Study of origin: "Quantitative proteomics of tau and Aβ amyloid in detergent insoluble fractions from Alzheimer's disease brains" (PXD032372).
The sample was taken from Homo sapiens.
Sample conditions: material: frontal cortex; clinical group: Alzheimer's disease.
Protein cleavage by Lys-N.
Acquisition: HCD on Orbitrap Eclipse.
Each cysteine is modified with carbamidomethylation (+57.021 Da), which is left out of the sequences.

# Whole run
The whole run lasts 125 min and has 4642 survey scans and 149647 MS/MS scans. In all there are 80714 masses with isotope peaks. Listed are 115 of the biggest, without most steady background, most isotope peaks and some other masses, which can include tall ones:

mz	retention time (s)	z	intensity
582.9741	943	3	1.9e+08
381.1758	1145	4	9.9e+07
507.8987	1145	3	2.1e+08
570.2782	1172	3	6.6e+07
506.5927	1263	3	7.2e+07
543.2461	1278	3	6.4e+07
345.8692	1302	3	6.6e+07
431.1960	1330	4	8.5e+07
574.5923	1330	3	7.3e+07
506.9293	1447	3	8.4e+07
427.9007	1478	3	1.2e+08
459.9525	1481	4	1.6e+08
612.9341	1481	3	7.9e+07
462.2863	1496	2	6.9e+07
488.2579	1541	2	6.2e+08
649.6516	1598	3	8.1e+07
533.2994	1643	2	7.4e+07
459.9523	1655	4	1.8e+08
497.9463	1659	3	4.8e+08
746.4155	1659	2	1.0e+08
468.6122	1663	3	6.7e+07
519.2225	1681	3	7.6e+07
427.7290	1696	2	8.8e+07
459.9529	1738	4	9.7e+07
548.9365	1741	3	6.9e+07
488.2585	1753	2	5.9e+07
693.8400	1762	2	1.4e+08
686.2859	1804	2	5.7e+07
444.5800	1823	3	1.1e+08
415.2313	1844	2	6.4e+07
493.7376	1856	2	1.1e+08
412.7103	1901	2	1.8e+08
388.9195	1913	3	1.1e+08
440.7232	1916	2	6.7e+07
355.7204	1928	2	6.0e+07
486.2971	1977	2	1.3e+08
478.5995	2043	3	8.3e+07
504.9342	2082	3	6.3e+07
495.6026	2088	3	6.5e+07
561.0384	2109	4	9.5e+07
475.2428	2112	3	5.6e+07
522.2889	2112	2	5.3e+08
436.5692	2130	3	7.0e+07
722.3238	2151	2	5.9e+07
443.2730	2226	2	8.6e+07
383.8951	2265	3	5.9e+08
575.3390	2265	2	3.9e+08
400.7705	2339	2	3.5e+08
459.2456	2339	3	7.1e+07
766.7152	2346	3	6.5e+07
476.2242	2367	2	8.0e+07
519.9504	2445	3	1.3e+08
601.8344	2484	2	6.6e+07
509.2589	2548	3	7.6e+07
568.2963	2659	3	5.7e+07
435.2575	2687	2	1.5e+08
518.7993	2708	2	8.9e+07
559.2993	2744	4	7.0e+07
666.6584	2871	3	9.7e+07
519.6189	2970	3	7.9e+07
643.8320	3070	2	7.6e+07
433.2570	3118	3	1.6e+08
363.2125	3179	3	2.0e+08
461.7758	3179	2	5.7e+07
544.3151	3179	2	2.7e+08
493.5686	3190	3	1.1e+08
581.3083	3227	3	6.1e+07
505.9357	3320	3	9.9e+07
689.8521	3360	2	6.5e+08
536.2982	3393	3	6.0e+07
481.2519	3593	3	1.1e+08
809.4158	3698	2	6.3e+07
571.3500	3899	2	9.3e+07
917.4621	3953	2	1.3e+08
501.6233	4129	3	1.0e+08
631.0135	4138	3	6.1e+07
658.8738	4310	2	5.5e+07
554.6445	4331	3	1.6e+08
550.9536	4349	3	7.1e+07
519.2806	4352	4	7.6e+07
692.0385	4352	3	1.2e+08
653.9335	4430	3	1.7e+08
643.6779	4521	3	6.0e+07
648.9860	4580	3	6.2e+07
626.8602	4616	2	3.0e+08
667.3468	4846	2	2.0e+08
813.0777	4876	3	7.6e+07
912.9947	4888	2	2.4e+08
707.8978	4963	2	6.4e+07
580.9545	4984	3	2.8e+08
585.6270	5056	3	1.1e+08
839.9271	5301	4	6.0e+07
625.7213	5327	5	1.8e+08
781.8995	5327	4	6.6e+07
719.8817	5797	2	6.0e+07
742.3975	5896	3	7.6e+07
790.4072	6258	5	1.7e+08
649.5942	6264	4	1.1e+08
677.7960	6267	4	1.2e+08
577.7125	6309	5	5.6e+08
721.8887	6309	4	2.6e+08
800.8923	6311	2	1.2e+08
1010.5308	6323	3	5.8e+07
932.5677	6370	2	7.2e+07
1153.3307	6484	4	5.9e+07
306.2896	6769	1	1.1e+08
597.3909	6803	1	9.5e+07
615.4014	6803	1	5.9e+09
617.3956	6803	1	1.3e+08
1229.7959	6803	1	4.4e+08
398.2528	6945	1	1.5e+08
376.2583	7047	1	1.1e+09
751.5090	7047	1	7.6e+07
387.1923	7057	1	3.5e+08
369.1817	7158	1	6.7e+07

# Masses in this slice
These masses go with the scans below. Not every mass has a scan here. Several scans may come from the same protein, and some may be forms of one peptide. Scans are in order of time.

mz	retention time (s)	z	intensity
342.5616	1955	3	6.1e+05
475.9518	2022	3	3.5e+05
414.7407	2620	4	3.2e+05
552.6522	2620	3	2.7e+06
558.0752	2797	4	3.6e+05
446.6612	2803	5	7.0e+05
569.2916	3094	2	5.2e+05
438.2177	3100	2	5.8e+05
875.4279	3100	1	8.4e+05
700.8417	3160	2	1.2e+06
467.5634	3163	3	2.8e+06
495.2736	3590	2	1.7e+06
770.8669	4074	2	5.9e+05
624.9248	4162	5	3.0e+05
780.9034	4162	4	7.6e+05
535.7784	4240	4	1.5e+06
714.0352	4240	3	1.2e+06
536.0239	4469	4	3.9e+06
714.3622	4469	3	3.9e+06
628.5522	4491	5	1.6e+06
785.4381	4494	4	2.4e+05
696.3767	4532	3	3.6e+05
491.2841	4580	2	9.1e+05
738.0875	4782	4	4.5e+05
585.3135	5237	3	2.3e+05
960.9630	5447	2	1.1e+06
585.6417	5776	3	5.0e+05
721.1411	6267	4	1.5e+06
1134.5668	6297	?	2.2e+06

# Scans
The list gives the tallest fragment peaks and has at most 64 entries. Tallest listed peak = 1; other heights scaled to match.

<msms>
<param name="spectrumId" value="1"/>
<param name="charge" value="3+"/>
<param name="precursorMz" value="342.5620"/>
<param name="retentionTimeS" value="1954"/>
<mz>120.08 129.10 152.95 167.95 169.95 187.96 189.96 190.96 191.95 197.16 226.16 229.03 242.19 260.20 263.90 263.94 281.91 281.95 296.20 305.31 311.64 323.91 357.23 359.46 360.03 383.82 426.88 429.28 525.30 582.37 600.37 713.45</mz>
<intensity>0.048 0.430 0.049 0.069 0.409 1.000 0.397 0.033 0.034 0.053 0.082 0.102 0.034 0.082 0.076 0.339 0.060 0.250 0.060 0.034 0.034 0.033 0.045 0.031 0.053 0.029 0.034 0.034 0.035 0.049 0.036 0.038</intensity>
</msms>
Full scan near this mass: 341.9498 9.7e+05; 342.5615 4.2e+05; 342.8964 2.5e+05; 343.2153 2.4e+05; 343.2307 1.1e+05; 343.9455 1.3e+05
Peptide: KLAPKDIKI
Confidence: high
From: Beta-centractin (ACTR1B, P42025)
Fragment assignments: 242.19 [b2]; 260.20 [y2]; 296.20 [b3-NH3]; 357.23 [y6^2+]; 713.45 [y6]

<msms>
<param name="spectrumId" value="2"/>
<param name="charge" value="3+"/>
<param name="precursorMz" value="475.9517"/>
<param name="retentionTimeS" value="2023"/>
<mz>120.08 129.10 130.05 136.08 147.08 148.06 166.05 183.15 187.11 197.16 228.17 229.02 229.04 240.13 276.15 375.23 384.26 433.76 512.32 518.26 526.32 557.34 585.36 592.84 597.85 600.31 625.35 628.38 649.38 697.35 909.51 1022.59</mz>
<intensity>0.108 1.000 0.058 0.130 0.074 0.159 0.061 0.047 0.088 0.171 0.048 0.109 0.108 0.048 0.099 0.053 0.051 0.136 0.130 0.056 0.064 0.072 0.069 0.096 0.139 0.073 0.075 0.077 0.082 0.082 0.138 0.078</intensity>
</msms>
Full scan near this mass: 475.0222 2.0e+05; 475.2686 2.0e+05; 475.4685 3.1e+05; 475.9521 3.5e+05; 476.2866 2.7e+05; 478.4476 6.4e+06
Peptide: KILNTRDPIVKE
Confidence: very high
From: Armadillo repeat-containing X-linked protein 3 (ARMCX3, Q9UH62)
Fragment assignments: 130.05 [y1-H2O]; 148.06 [y1]; 276.15 [y2]; 526.32 [b9^2+]; 585.36 [y5]; 592.84 [y10^2+]; 649.38 [y11^2+]

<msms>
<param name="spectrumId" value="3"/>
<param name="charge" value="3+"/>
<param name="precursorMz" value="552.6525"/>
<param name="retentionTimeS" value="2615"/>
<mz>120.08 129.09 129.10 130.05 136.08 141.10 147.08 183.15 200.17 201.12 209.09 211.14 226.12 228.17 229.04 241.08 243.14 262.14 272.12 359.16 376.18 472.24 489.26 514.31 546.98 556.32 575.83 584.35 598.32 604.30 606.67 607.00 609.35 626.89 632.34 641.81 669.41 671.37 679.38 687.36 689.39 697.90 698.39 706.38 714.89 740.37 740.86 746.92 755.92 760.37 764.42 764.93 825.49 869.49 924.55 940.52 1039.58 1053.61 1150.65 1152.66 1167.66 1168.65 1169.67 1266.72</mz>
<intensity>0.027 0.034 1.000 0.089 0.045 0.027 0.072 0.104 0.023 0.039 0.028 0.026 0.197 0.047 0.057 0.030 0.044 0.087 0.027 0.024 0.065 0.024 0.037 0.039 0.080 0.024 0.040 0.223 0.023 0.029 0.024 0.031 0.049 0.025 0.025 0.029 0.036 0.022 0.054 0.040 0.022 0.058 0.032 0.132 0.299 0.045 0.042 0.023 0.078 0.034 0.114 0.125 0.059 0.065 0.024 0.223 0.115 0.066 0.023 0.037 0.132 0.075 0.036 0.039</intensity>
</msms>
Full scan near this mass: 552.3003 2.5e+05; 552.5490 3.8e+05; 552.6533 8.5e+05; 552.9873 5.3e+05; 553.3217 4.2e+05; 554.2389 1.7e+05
Peptide: KVAGASRIIGVDINKD
Confidence: very high
From: Alcohol dehydrogenase class-3 (ADH5, P11766)
Fragment assignments: 141.10 [b3-H2O^2+]; 200.17 [a2]; 211.14 [b2-NH3]; 228.17 [b2]; 262.14 [y2]; 272.12 [int. GVD]; 359.16 [y3-NH3]; 376.18 [y3]; 472.24 [y4-NH3]; 489.26 [y4]; 514.31 [b6]; 546.98 [precursor-NH3^3+]; 575.83 [b12-NH3^2+]; 584.35 [b12^2+]; 604.30 [y5]; 679.38 [y13^2+]; 689.39 [b14-NH3^2+]; 697.90 [b14^2+]; 706.38 [y14-NH3^2+]; 714.89 [y14^2+]; 755.92 [y15-NH3^2+]; 760.37 [y7]; 764.42 [y15^2+]; 764.93 [y15^2+ 13C]; 1150.65 [b12-NH3]; 1167.66 [b12]

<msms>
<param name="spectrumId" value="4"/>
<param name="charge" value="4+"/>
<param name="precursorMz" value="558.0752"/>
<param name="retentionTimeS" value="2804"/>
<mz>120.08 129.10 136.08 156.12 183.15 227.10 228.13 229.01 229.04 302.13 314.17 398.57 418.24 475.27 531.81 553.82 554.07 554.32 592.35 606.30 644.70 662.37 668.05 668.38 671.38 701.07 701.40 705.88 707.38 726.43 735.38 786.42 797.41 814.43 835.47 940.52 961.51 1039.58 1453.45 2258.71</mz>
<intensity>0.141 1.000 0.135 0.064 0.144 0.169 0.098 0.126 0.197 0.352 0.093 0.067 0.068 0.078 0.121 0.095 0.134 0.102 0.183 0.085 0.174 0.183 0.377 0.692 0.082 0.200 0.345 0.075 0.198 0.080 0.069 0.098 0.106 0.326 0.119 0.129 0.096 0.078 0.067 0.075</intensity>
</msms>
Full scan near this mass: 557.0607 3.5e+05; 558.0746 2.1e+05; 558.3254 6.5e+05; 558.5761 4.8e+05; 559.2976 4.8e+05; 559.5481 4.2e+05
Peptide: KVAGASRIIGVDINKDKFARA
Confidence: high
From: Alcohol dehydrogenase class-3 (ADH5, P11766)
Fragment assignments: 120.08 [imm. F]; 228.13 [int. VAG]; 418.24 [y7^2+]; 475.27 [y8^2+]; 531.81 [y9^2+]; 553.82 [precursor-NH3^4+]; 554.07 [precursor-NH3^4+ 13C]; 554.32 [precursor-NH3^4+ 13C2]; 592.35 [y5]; 668.05 [y19^3+]; 668.38 [y19^3+ 13C]; 701.07 [y20^3+]; 701.40 [y20^3+ 13C]; 707.38 [y6]; 835.47 [y7]

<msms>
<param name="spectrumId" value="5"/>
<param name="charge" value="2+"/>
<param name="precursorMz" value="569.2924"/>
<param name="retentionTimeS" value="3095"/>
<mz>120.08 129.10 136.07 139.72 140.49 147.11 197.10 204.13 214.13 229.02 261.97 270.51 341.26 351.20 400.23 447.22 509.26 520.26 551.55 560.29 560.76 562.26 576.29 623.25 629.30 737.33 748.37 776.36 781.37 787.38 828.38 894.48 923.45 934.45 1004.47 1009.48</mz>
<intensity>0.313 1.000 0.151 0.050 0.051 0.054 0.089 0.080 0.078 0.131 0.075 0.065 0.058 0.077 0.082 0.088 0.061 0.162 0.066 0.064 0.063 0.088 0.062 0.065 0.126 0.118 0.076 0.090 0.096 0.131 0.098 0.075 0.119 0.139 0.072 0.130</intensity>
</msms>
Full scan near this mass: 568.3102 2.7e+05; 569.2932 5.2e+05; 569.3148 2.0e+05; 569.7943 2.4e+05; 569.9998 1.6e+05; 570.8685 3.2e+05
Peptide: KDLSLDDFKG
Confidence: high
From: Thioredoxin-dependent peroxide reductase, mitochondrial (PRDX3, P30048)
Fragment assignments: 120.08 [imm. F]; 204.13 [y2]; 351.20 [y3]; 560.29 [precursor-H2O^2+]; 781.37 [y7]; 787.38 [b7]; 934.45 [b8]; 1009.48 [y9]

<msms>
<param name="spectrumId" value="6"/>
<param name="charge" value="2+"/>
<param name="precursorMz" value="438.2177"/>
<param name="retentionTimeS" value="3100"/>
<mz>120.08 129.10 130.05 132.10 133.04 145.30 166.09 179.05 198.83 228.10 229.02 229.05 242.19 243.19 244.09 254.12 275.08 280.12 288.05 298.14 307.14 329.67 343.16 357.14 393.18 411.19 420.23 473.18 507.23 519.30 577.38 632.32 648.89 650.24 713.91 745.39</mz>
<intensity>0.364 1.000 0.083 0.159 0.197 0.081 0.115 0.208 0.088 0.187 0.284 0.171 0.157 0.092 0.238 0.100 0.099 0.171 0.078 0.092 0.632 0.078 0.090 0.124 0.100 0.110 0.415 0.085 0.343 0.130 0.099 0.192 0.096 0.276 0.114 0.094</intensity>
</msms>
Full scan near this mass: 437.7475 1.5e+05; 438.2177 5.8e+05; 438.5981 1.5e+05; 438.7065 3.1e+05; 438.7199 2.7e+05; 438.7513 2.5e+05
Peptide: [Acetyl]-ANEVIKC
Confidence: very high
From: Alcohol dehydrogenase class-3 (ADH5, P11766)
Fragment assignments: 133.04 [imm. C(cam)]; 179.05 [y1]; 228.10 [b2]; 307.14 [y2]; 357.14 [b3]; 420.23 [y3]; 519.30 [y4]

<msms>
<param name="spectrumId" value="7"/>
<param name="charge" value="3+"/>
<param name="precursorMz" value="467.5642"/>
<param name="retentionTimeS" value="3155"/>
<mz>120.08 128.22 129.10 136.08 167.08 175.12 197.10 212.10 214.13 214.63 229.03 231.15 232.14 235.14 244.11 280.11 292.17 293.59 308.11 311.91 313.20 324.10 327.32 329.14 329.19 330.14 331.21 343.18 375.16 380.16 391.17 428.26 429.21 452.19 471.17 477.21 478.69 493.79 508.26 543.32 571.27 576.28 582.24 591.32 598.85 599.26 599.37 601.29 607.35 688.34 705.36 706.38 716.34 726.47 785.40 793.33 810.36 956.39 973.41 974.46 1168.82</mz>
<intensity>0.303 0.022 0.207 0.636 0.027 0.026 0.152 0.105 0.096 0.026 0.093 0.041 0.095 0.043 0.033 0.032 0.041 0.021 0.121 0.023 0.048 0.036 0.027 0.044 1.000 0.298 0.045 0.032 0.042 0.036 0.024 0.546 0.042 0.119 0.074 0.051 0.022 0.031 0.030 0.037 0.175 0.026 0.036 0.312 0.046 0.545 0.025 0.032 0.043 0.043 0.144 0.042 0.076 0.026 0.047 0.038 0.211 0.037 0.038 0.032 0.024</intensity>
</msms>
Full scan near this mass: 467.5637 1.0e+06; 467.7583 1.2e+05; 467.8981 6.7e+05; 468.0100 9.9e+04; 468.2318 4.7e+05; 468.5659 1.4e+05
Peptide: KYCFPNYVGRP
Confidence: very high
From: Beta-centractin (ACTR1B, P42025) (or a close relative)
Fragment assignments: 120.08 [imm. F]; 136.08 [imm. Y]; 212.10 [int. PN]; 214.13 [int. GR]; 214.63 [y4^2+]; 280.11 [int. CF-CO]; 292.17 [b2]; 308.11 [int. CF]; 324.10 [int. YC]; 329.19 [y3]; 375.16 [int. PNY]; 428.26 [y4]; 452.19 [b3]; 471.17 [int. YCF]; 571.27 [a4]; 582.24 [b4-NH3]; 591.32 [y5]; 599.26 [b4]; 688.34 [y6-NH3]; 705.36 [y6]; 785.40 [y7-NH3]; 793.33 [b6-NH3]; 810.36 [b6]; 956.39 [b7-NH3]; 973.41 [b7]

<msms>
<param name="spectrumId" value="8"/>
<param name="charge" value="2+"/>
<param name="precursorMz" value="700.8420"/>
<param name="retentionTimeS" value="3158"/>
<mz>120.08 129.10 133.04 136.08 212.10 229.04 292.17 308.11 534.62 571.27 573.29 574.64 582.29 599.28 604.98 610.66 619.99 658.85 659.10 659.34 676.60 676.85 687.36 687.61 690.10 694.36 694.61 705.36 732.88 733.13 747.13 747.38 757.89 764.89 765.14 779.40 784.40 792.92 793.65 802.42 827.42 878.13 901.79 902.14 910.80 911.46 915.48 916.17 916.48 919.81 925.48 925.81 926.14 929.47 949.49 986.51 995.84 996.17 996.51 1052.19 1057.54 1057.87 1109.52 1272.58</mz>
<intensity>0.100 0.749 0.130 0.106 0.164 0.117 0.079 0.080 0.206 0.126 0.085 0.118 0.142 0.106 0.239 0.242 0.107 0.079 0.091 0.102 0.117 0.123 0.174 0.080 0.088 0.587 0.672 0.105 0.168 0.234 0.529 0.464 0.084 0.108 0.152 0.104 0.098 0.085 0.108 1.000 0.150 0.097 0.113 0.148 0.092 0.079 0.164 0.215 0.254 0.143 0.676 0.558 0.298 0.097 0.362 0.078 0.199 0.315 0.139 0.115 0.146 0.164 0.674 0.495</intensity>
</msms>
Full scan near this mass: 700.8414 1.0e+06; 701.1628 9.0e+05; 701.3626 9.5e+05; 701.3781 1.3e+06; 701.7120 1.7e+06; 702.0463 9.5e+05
Peptide: KYCFPNYVGRP
Confidence: very high
From: Beta-centractin (ACTR1B, P42025) (or a close relative)
Fragment assignments: 120.08 [imm. F]; 133.04 [imm. C(cam)]; 136.08 [imm. Y]; 292.17 [b2]; 687.36 [int. PNYVGR]; 705.36 [y6]; 802.42 [y7]; 949.49 [y8]; 1109.52 [y9]; 1272.58 [y10]

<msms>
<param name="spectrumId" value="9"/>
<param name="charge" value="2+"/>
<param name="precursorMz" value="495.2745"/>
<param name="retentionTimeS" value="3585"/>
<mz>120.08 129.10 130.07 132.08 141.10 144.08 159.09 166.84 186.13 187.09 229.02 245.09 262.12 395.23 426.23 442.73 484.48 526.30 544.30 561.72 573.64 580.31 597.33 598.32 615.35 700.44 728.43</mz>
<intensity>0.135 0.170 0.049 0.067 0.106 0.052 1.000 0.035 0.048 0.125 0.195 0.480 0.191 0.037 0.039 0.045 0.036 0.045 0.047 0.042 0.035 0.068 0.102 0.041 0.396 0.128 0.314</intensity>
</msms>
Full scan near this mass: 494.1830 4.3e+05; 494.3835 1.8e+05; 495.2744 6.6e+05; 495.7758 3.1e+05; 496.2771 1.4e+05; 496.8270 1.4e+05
Peptide: KNSITLAWG
Confidence: low
Next best: KNSITALWG, very low
From: Titin (TTN, Q8WZ42), if the peptide is right
Fragment assignments, assuming the first: 159.09 [imm. W]; 262.12 [y2]; 426.23 [b4-NH3]; 526.30 [b5-H2O]; 544.30 [b5]; 700.44 [a7]; 728.43 [b7]

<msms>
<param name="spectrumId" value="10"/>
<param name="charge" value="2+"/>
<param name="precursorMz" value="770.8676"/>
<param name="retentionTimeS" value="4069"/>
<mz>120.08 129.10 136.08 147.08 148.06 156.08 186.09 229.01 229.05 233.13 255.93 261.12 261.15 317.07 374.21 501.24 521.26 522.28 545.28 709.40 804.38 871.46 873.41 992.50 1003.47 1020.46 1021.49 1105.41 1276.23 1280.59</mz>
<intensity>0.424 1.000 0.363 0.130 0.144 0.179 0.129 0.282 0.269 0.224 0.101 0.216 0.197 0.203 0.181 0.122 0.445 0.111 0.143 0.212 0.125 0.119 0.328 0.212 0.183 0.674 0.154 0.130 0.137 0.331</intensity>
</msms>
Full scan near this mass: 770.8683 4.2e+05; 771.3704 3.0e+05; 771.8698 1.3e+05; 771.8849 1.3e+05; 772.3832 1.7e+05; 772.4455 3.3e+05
Peptide: KVGSGDTNNFPYLE
Confidence: high
From: N-acetylneuraminate-9-phosphate synthase (NANS, Q9NR45)
Fragment assignments: 120.08 [imm. F]; 136.08 [imm. Y]; 148.06 [y1]; 261.15 [y2]; 374.21 [int. PYL]; 521.26 [y4]; 873.41 [b9]; 1020.46 [b10]; 1280.59 [b12]

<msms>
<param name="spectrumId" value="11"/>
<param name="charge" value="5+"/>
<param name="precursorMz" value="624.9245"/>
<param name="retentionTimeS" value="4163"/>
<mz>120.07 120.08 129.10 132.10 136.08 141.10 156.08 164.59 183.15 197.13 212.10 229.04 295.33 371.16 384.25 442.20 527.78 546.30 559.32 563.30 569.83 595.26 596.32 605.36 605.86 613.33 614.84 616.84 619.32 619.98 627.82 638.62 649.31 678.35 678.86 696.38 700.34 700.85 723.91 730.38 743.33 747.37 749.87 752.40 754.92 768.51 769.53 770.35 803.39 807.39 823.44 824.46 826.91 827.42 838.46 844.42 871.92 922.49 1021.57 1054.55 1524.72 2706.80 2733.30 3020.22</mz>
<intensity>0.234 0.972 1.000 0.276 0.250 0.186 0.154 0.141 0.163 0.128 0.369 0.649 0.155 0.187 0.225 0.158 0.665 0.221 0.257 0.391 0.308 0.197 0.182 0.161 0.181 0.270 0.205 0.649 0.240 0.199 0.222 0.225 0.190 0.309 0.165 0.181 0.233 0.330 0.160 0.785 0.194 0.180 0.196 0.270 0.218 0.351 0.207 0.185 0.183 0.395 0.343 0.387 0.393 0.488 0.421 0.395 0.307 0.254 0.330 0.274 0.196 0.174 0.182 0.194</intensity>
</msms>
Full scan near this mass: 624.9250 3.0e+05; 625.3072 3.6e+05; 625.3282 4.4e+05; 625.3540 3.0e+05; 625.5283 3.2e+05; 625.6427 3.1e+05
Peptide: KDQLQTFSEEHPVLLTEAPLNPSKNRE
Confidence: high
From: Beta-centractin (ACTR1B, P42025)
Fragment assignments: 120.08 [imm. F]; 527.78 [y9^2+]; 546.30 [y4]; 563.30 [y10^2+]; 595.26 [b10-NH3^2+]; 613.33 [b5]; 627.82 [y11^2+]; 678.35 [y12^2+]; 696.38 [b6-H2O]; 730.38 [y6]; 826.91 [b14^2+]; 844.42 [y7]; 1054.55 [y9]

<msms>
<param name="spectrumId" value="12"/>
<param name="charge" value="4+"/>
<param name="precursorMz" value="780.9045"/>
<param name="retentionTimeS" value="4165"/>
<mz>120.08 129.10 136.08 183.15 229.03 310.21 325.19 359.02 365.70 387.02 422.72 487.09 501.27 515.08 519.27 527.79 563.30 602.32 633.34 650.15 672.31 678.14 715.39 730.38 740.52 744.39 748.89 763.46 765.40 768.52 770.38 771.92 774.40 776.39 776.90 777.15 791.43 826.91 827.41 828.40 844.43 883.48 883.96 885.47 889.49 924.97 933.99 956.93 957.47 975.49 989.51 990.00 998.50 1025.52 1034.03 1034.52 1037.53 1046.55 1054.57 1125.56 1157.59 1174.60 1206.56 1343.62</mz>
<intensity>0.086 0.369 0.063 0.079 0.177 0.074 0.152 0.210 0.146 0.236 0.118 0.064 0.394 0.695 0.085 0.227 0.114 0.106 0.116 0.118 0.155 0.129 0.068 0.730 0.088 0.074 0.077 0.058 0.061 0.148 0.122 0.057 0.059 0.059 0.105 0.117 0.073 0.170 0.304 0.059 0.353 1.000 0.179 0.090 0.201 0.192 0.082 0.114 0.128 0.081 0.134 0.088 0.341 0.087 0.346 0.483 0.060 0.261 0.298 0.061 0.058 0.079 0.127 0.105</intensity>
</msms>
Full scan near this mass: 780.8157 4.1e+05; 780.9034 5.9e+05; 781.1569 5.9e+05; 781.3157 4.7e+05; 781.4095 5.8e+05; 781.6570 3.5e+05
Same neutral mass as scan 11, in a different charge state and at about the same time. The peaks in common include that scan's b14^2+, y6, y7, y9, y9^2+ and y10^2+.
Peptide: KDQLQTFSEEHPVLLTEAPLNPSKNRE
Confidence: high
From: Beta-centractin (ACTR1B, P42025)
Fragment assignments: 120.08 [imm. F]; 310.21 [int. PVL]; 325.19 [int. PLN]; 365.70 [y6^2+]; 422.72 [y7^2+]; 519.27 [y9-NH3^2+]; 527.79 [y9^2+]; 563.30 [y10^2+]; 633.34 [y5]; 672.31 [b11^2+]; 730.38 [y6]; 770.38 [b13^2+]; 776.39 [precursor-H2O^4+]; 791.43 [y14^2+]; 826.91 [b14^2+]; 827.41 [y7-NH3]; 844.43 [y7]; 889.49 [y16^2+]; 924.97 [b16-H2O^2+]; 933.99 [b16^2+]; 989.51 [b17-H2O^2+]; 990.00 [b17-NH3^2+]; 998.50 [b17^2+]; 1025.52 [b18-NH3^2+]; 1034.03 [b18^2+]; 1034.52 [b18^2+ 13C]; 1037.53 [y9-NH3]; 1054.57 [y9]; 1206.56 [b10]; 1343.62 [b11]

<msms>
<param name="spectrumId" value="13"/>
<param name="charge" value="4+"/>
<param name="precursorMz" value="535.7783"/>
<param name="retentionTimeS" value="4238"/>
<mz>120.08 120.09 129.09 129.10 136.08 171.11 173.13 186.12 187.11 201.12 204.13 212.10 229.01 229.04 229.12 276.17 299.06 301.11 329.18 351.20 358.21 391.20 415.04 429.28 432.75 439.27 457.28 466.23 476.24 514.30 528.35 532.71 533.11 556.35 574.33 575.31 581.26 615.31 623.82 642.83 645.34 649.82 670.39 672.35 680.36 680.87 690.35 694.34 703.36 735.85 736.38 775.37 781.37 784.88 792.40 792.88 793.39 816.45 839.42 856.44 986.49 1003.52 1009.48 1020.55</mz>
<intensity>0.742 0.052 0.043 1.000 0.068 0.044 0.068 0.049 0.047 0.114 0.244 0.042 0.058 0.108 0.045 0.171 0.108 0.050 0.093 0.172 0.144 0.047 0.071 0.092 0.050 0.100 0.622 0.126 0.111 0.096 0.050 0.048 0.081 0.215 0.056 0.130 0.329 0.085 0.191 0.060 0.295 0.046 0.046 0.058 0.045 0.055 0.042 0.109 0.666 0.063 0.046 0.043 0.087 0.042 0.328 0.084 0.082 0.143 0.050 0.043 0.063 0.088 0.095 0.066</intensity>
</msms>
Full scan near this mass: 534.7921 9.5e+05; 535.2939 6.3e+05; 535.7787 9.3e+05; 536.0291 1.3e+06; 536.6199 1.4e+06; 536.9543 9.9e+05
Relative to scan 5, this peptide measures about 1002.51 Da heavier. The peaks in common include scan 5's y2, y3, y7 and y9.
Peptide: KGTAVVNGEFKDLSLDDFKG
Confidence: very high
From: Thioredoxin-dependent peroxide reductase, mitochondrial (PRDX3, P30048)
Fragment assignments: 120.08 [imm. F]; 171.11 [int. AV]; 173.13 [int. LS-CO]; 186.12 [b2]; 187.11 [y2-NH3]; 201.12 [int. LS]; 204.13 [y2]; 229.12 [int. DL]; 276.17 [int. FK]; 301.11 [int. NGE]; 329.18 [int. GTAV]; 351.20 [y3]; 358.21 [b4]; 391.20 [int. FKD]; 429.28 [a5]; 439.27 [b5-H2O]; 457.28 [b5]; 466.23 [y4]; 528.35 [a6]; 556.35 [b6]; 581.26 [y5]; 615.31 [b12-NH3^2+]; 623.82 [b12^2+]; 642.83 [y11^2+]; 670.39 [b7]; 680.36 [b13^2+]; 680.87 [b13^2+ 13C]; 694.34 [y6]; 735.85 [y13^2+]; 781.37 [y7]; 792.88 [y14^2+]; 839.42 [b9-NH3]; 856.44 [b9]; 986.49 [b10-NH3]; 1003.52 [b10]; 1009.48 [y9]

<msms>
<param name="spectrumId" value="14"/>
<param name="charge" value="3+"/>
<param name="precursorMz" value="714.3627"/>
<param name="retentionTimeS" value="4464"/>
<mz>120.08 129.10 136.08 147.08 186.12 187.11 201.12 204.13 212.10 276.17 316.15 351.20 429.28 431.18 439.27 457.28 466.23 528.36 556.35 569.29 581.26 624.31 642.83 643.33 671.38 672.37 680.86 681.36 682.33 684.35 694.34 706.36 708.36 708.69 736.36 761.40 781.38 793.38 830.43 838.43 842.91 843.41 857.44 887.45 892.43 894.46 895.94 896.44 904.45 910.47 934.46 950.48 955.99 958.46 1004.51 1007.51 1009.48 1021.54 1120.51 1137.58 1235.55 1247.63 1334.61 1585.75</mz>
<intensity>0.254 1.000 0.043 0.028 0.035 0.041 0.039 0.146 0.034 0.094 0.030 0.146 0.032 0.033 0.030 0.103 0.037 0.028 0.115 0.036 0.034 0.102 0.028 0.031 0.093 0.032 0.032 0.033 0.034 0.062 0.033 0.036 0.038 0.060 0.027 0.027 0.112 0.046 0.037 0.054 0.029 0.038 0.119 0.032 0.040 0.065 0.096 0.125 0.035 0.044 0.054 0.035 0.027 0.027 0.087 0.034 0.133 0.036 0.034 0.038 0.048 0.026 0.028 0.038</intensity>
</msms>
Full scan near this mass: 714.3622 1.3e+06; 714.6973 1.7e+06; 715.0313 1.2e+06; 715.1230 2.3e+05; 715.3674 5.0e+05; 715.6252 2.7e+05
Relative to scan 13, this peptide measures about 0.98 Da heavier. The peaks in common include that scan's y2, y3, y4, y5, y6, y7, y9 and y11^2+. Moved by the same mass, divided by the ion's charge: that scan's b7 to 671.38, b9 to 857.44, b10 to 1004.51, b12^2+ to 624.31, b13^2+ to 680.86.
Peptide: KGTAVVN[Deamidated]GEFKDLSLDDFKG
Confidence: very high
From: Thioredoxin-dependent peroxide reductase, mitochondrial (PRDX3, P30048)
Fragment assignments: 120.08 [imm. F]; 186.12 [b2]; 187.11 [y2-NH3]; 201.12 [int. LS]; 204.13 [y2]; 276.17 [int. FK]; 316.15 [int. DLS]; 351.20 [y3]; 429.28 [a5]; 431.18 [int. SLDD]; 439.27 [b5-H2O]; 457.28 [b5]; 466.23 [y4]; 556.35 [b6]; 569.29 [y10^2+]; 581.26 [y5]; 624.31 [b12^2+]; 642.83 [y11^2+]; 643.33 [y11^2+ 13C]; 671.38 [b7]; 680.86 [b13^2+]; 681.36 [b13^2+ 13C]; 694.34 [y6]; 708.36 [precursor-H2O^3+]; 708.69 [precursor-NH3^3+]; 781.38 [y7]; 793.38 [y14^2+]; 838.43 [b16^2+]; 842.91 [y15^2+]; 843.41 [y15^2+ 13C]; 857.44 [b9]; 892.43 [y16^2+]; 894.46 [y8]; 895.94 [b17^2+]; 896.44 [b17^2+ 13C]; 1004.51 [b10]; 1009.48 [y9]; 1137.58 [y10]; 1247.63 [b12]; 1585.75 [y14]

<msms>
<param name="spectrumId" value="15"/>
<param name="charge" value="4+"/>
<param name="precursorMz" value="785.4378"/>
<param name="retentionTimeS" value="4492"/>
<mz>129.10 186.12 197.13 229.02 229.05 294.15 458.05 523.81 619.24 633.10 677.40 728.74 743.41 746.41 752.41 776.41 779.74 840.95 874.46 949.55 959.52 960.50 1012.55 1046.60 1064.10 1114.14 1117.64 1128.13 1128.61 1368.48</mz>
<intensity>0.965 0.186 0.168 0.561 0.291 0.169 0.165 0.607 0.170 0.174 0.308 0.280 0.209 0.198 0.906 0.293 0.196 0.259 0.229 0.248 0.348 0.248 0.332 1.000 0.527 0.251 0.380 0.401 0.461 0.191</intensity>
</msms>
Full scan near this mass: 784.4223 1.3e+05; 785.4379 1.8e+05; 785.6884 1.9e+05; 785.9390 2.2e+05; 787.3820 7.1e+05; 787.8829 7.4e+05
Peptide: KAAVAWEAGKPLSIEEIEVAPPKAHEVRI
Confidence: low
From: Alcohol dehydrogenase class-3 (ADH5, P11766), if the peptide is right
Fragment assignments: 523.81 [y9^2+]; 840.95 [b16^2+]; 949.55 [y8]; 1012.55 [b10]; 1046.60 [y9]; 1064.10 [y19^2+]; 1117.64 [y10]; 1128.13 [y20^2+]

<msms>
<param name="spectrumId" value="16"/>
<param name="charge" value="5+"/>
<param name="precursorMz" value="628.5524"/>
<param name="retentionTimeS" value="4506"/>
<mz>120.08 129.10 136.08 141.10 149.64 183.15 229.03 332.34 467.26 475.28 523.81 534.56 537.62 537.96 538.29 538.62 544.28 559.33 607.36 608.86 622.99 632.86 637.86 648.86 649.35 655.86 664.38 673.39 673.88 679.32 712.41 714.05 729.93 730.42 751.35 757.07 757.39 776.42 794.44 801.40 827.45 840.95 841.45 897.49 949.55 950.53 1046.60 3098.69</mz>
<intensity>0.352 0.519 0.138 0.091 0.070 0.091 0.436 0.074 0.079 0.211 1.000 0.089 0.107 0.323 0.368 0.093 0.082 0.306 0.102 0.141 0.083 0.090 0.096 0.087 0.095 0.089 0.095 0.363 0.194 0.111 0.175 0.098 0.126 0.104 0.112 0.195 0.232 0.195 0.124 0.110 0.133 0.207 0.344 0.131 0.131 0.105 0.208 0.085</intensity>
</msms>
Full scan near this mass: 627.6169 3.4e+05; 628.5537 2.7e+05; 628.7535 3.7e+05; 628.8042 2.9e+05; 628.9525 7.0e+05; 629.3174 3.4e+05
Peptide: KAAVAWEAGKPLSIEEIEVAPPKAHEVRI
Confidence: high
From: Alcohol dehydrogenase class-3 (ADH5, P11766)
Fragment assignments: 475.28 [y8^2+]; 523.81 [y9^2+]; 559.33 [y10^2+]; 608.86 [y11^2+]; 664.38 [y12-H2O^2+]; 673.39 [y12^2+]; 729.93 [y13^2+]; 776.42 [b15^2+]; 794.44 [y14^2+]; 840.95 [b16^2+]; 841.45 [b16^2+ 13C]; 897.49 [b17^2+]; 949.55 [y8]; 1046.60 [y9]

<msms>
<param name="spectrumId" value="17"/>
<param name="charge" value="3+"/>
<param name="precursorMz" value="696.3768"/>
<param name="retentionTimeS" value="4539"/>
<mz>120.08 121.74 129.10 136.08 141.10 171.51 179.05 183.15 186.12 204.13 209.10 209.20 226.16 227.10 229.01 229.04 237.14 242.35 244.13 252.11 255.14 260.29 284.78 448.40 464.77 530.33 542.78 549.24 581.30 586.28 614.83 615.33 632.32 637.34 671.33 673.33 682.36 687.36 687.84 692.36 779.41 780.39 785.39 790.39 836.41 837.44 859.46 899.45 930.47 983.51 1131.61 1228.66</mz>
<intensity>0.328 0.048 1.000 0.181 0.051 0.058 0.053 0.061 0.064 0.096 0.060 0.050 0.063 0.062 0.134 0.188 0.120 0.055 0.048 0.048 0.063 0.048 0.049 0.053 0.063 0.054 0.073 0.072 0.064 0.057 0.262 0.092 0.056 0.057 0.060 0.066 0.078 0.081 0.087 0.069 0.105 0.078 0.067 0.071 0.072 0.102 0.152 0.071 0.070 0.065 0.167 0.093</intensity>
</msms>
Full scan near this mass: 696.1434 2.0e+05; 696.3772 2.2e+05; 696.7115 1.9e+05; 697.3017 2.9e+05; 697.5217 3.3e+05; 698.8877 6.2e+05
Peptide: KVGEPKGYPPEDIFNLVGK
Confidence: high
From: N-acetylneuraminate-9-phosphate synthase (NANS, Q9NR45)
Fragment assignments: 120.08 [imm. F]; 129.10 [y1-H2O]; 136.08 [imm. Y]; 186.12 [y2-H2O]; 204.13 [y2]; 530.33 [y5]; 614.83 [y11^2+]; 687.36 [y12-H2O^2+]; 779.41 [b14^2+]; 836.41 [b15^2+]; 837.44 [y15^2+]; 859.46 [b8]; 930.47 [y17^2+]; 1131.61 [y10]; 1228.66 [y11]

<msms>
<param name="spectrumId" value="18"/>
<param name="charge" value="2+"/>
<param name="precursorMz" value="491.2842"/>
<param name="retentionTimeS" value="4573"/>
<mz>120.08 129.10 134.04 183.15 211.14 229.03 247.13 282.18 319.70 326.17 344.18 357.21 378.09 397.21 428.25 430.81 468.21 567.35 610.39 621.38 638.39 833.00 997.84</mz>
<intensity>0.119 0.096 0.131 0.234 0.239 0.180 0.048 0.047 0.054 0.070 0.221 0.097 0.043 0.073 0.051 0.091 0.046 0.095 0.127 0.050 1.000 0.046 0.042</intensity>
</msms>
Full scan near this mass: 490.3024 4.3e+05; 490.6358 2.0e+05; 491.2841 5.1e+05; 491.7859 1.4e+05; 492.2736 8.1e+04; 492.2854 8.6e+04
Peptide: KIDPLAPLD
Confidence: very high
From: Alcohol dehydrogenase class-3 (ADH5, P11766)
Fragment assignments: 134.04 [y1]; 183.15 [int. PL-CO]; 211.14 [int. PL]; 247.13 [y2]; 282.18 [int. PLA]; 319.70 [b6^2+]; 326.17 [y3-H2O]; 344.18 [y3]; 357.21 [b3]; 397.21 [y4-H2O]; 567.35 [b5]; 610.39 [a6]; 638.39 [b6]

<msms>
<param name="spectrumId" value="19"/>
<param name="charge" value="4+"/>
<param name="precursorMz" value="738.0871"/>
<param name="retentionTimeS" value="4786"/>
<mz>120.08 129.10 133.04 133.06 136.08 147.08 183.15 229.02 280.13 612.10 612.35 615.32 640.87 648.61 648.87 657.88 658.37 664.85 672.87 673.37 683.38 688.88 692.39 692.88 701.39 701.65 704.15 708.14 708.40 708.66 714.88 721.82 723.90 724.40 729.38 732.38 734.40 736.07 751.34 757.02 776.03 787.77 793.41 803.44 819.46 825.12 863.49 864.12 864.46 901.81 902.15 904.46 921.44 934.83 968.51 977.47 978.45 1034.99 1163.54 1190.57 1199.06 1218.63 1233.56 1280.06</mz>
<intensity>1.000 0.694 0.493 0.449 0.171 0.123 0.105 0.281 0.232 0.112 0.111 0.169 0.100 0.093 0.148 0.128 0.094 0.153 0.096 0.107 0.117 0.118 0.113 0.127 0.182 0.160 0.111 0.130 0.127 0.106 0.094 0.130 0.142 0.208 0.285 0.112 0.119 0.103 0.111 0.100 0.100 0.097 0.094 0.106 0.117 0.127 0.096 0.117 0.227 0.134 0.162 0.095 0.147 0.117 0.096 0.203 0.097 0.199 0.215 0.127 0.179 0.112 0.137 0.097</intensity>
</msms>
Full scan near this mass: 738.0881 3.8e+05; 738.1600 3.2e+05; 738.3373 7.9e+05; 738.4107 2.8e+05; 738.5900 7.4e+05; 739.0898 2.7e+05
Peptide: KKFTQCNIEEYHDFLNSGGGACLFN
Confidence: high
From: Disintegrin and metalloproteinase domain-containing protein 22 (ADAM22, Q9P0K1)
Fragment assignments: 120.08 [imm. F]; 129.10 [b2^2+]; 133.04 [imm. C(cam)]; 133.06 [y1]; 136.08 [imm. Y]; 280.13 [y2]; 757.02 [b19^3+]; 776.03 [b20^3+]; 793.41 [b6]; 977.47 [b15^2+]; 1163.54 [b20^2+]; 1199.06 [b21^2+]

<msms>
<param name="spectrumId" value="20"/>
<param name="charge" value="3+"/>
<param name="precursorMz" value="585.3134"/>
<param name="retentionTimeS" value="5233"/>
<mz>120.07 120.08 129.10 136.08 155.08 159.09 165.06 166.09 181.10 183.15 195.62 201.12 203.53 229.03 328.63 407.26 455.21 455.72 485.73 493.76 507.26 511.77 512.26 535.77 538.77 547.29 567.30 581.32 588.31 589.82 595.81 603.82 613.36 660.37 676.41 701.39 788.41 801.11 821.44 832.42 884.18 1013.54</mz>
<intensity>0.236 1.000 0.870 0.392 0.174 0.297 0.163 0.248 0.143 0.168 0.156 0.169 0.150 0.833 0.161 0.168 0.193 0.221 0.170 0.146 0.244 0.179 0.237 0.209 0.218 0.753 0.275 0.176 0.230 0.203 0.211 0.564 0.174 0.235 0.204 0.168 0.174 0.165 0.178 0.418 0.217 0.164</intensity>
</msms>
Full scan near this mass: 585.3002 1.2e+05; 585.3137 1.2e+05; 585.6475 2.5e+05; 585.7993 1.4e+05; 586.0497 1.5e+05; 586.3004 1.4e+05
Peptide: KNGGLGHMNIALLSDLT
Confidence: high
From: Thioredoxin-dependent peroxide reductase, mitochondrial (PRDX3, P30048)
Fragment assignments: 120.07 [y1]; 455.21 [b9^2+]; 511.77 [b10^2+]; 538.77 [b11-NH3^2+]; 547.29 [b11^2+]; 603.82 [b12^2+]; 660.37 [b13^2+]

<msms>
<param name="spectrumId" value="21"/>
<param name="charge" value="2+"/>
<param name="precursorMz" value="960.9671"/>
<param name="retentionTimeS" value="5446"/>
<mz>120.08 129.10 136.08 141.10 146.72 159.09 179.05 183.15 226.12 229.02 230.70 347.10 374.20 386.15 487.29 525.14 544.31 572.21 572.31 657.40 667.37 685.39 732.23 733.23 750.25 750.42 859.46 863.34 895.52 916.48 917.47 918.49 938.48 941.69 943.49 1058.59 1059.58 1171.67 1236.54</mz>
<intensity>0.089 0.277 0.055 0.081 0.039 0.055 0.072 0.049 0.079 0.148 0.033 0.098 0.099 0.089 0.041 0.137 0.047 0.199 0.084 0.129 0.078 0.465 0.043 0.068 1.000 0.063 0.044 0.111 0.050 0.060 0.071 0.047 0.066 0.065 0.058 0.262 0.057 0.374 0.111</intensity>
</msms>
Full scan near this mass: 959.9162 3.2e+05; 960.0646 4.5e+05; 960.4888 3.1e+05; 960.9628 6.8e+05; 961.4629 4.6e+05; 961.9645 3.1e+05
Peptide: KAGDTVIPLYIPQCGEC
Confidence: high
From: Alcohol dehydrogenase class-3 (ADH5, P11766)
Fragment assignments: 136.08 [imm. Y]; 179.05 [y1]; 226.12 [int. PQ]; 347.10 [y3-H2O]; 374.20 [int. PLY]; 386.15 [int. PQC]; 487.29 [int. IPLY]; 525.14 [y4]; 544.31 [a6]; 572.21 [int. PQCGE]; 572.31 [b6]; 657.40 [a7]; 667.37 [b7-H2O]; 685.39 [b7]; 732.23 [y6-H2O]; 733.23 [y6-NH3]; 750.25 [y6]; 863.34 [y7]; 895.52 [b9]; 1058.59 [b10]; 1171.67 [b11]; 1236.54 [y10]

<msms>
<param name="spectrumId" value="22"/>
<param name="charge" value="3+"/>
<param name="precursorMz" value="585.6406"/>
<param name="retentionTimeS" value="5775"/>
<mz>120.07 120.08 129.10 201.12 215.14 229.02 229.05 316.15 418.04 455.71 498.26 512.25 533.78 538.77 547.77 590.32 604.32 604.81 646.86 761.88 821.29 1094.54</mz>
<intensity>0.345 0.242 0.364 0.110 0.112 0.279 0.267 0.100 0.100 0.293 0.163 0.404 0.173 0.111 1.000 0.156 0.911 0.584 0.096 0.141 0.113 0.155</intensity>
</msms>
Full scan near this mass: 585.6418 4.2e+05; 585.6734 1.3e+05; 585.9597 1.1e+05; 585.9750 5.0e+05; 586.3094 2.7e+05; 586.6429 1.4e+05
Against scan 20, this peptide measures about 0.98 Da heavier. The peaks in common include scan 20's y1. Shifted by that mass, divided by the ion's charge: scan 20's b9^2+ to 455.71, b10^2+ to 512.25, b11^2+ to 547.77, b12^2+ to 604.32.
Peptide: KN[Deamidated]GGLGHMNIALLSDLT
Confidence: moderate
Next best: KNGGLGHMN[Deamidated]IALLSDLT, very low
From: Thioredoxin-dependent peroxide reductase, mitochondrial (PRDX3, P30048), if the peptide is right
Fragment assignments, assuming the first: 120.07 [y1]; 201.12 [int. LS]; 215.14 [y2-H2O]; 455.71 [b9^2+]; 512.25 [b10^2+]; 538.77 [b11-H2O^2+]; 547.77 [b11^2+]; 604.32 [b12^2+]; 761.88 [b15^2+]; 1094.54 [b11]

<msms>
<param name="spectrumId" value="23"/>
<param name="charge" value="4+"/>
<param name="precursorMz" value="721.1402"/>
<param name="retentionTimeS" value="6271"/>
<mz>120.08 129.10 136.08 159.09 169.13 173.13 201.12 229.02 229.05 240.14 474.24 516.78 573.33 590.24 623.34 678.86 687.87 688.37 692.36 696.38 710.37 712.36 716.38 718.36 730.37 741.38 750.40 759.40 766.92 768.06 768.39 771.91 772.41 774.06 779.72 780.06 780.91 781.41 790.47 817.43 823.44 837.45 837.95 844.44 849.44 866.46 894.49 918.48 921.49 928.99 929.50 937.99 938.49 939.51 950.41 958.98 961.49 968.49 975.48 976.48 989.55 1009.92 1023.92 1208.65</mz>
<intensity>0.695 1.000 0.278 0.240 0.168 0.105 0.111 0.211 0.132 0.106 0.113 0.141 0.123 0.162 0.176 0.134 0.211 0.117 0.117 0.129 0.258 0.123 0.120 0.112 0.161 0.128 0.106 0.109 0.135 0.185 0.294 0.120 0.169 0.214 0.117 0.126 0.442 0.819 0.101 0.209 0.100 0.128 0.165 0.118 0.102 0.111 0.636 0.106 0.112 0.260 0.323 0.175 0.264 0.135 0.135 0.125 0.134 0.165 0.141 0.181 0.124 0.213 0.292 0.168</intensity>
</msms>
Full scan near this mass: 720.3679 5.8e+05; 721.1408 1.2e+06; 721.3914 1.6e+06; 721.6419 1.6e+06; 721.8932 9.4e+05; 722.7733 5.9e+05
Peptide: KISAPQERLYSTWIGGSILASLDTFK
Confidence: high
From: Beta-centractin (ACTR1B, P42025)
Fragment assignments: 120.08 [imm. F]; 129.10 [y1-H2O]; 136.08 [imm. Y]; 159.09 [imm. W]; 623.34 [y5]; 678.86 [b12-H2O^2+]; 687.87 [b12^2+]; 692.36 [y6-H2O]; 710.37 [y6]; 771.91 [b13-H2O^2+]; 772.41 [b13-H2O^2+ 13C]; 780.91 [b13^2+]; 781.41 [y7]; 837.45 [b14^2+]; 837.95 [b14^2+ 13C]; 894.49 [y8]; 918.48 [y25^3+]; 928.99 [b17-H2O^2+]; 929.50 [b17-H2O^2+ 13C]; 937.99 [b17^2+]; 938.49 [b17^2+ 13C]; 1208.65 [y12]

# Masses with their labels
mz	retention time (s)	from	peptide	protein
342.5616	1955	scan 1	KLAPKDIKI	ACTR1B
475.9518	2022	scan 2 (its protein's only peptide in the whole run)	KILNTRDPIVKE	ARMCX3 (rests on one peptide)
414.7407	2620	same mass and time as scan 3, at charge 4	KVAGASRIIGVDINKD	ADH5
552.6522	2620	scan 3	KVAGASRIIGVDINKD	ADH5
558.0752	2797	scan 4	KVAGASRIIGVDINKDKFARA	ADH5
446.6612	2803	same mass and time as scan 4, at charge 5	KVAGASRIIGVDINKDKFARA	ADH5
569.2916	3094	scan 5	KDLSLDDFKG	PRDX3
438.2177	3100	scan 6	[Acetyl]-ANEVIKC	ADH5
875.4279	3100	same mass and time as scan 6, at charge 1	[Acetyl]-ANEVIKC	ADH5
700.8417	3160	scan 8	KYCFPNYVGRP	ACTR1B (or a close relative)
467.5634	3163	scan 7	KYCFPNYVGRP	ACTR1B (or a close relative)
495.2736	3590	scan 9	KNSITLAWG (uncertain)	TTN, if the peptide is right
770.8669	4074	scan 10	KVGSGDTNNFPYLE	NANS
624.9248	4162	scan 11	KDQLQTFSEEHPVLLTEAPLNPSKNRE	ACTR1B
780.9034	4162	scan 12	KDQLQTFSEEHPVLLTEAPLNPSKNRE	ACTR1B
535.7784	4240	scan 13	KGTAVVNGEFKDLSLDDFKG	PRDX3
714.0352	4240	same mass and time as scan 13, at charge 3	KGTAVVNGEFKDLSLDDFKG	PRDX3
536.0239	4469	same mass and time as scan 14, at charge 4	KGTAVVN[Deamidated]GEFKDLSLDDFKG	PRDX3
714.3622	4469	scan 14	KGTAVVN[Deamidated]GEFKDLSLDDFKG	PRDX3
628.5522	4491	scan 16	KAAVAWEAGKPLSIEEIEVAPPKAHEVRI	ADH5
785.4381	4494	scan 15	KAAVAWEAGKPLSIEEIEVAPPKAHEVRI (uncertain)	ADH5, if the peptide is right
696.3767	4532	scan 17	KVGEPKGYPPEDIFNLVGK	NANS
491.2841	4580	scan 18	KIDPLAPLD	ADH5
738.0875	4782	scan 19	KKFTQCNIEEYHDFLNSGGGACLFN	ADAM22
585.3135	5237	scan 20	KNGGLGHMNIALLSDLT	PRDX3
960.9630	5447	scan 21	KAGDTVIPLYIPQCGEC	ADH5
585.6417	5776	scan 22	KN[Deamidated]GGLGHMNIALLSDLT (uncertain)	PRDX3, if the peptide is right
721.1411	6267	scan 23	KISAPQERLYSTWIGGSILASLDTFK	ACTR1B
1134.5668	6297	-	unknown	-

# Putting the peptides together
- Scans 1, 7, 8, 11, 12 and 23: 4 peptides of Beta-centractin (ACTR1B, P42025). These scans cover residues 32-42, 96-122 and 320-354 of its 376 residues. 1 of the peptides could also come from a close relative.
- Scans 3, 4, 6, 16, 18 and 21: 6 peptides of Alcohol dehydrogenase class-3 (ADH5, P11766). These scans cover residues 2-37, 84-100, 159-167 and 212-232 of its 374 residues. Scan 15 may belong here too.
- Scans 5, 13, 14 and 20: 3 peptides of Thioredoxin-dependent peroxide reductase, mitochondrial (PRDX3, P30048). These scans cover residues 73-92 and 149-165 of its 256 residues. Scan 22 may belong here too.
- Scans 10 and 17: 2 peptides of N-acetylneuraminate-9-phosphate synthase (NANS, Q9NR45). These scans cover residues 131-144 and 315-333 of its 359 residues.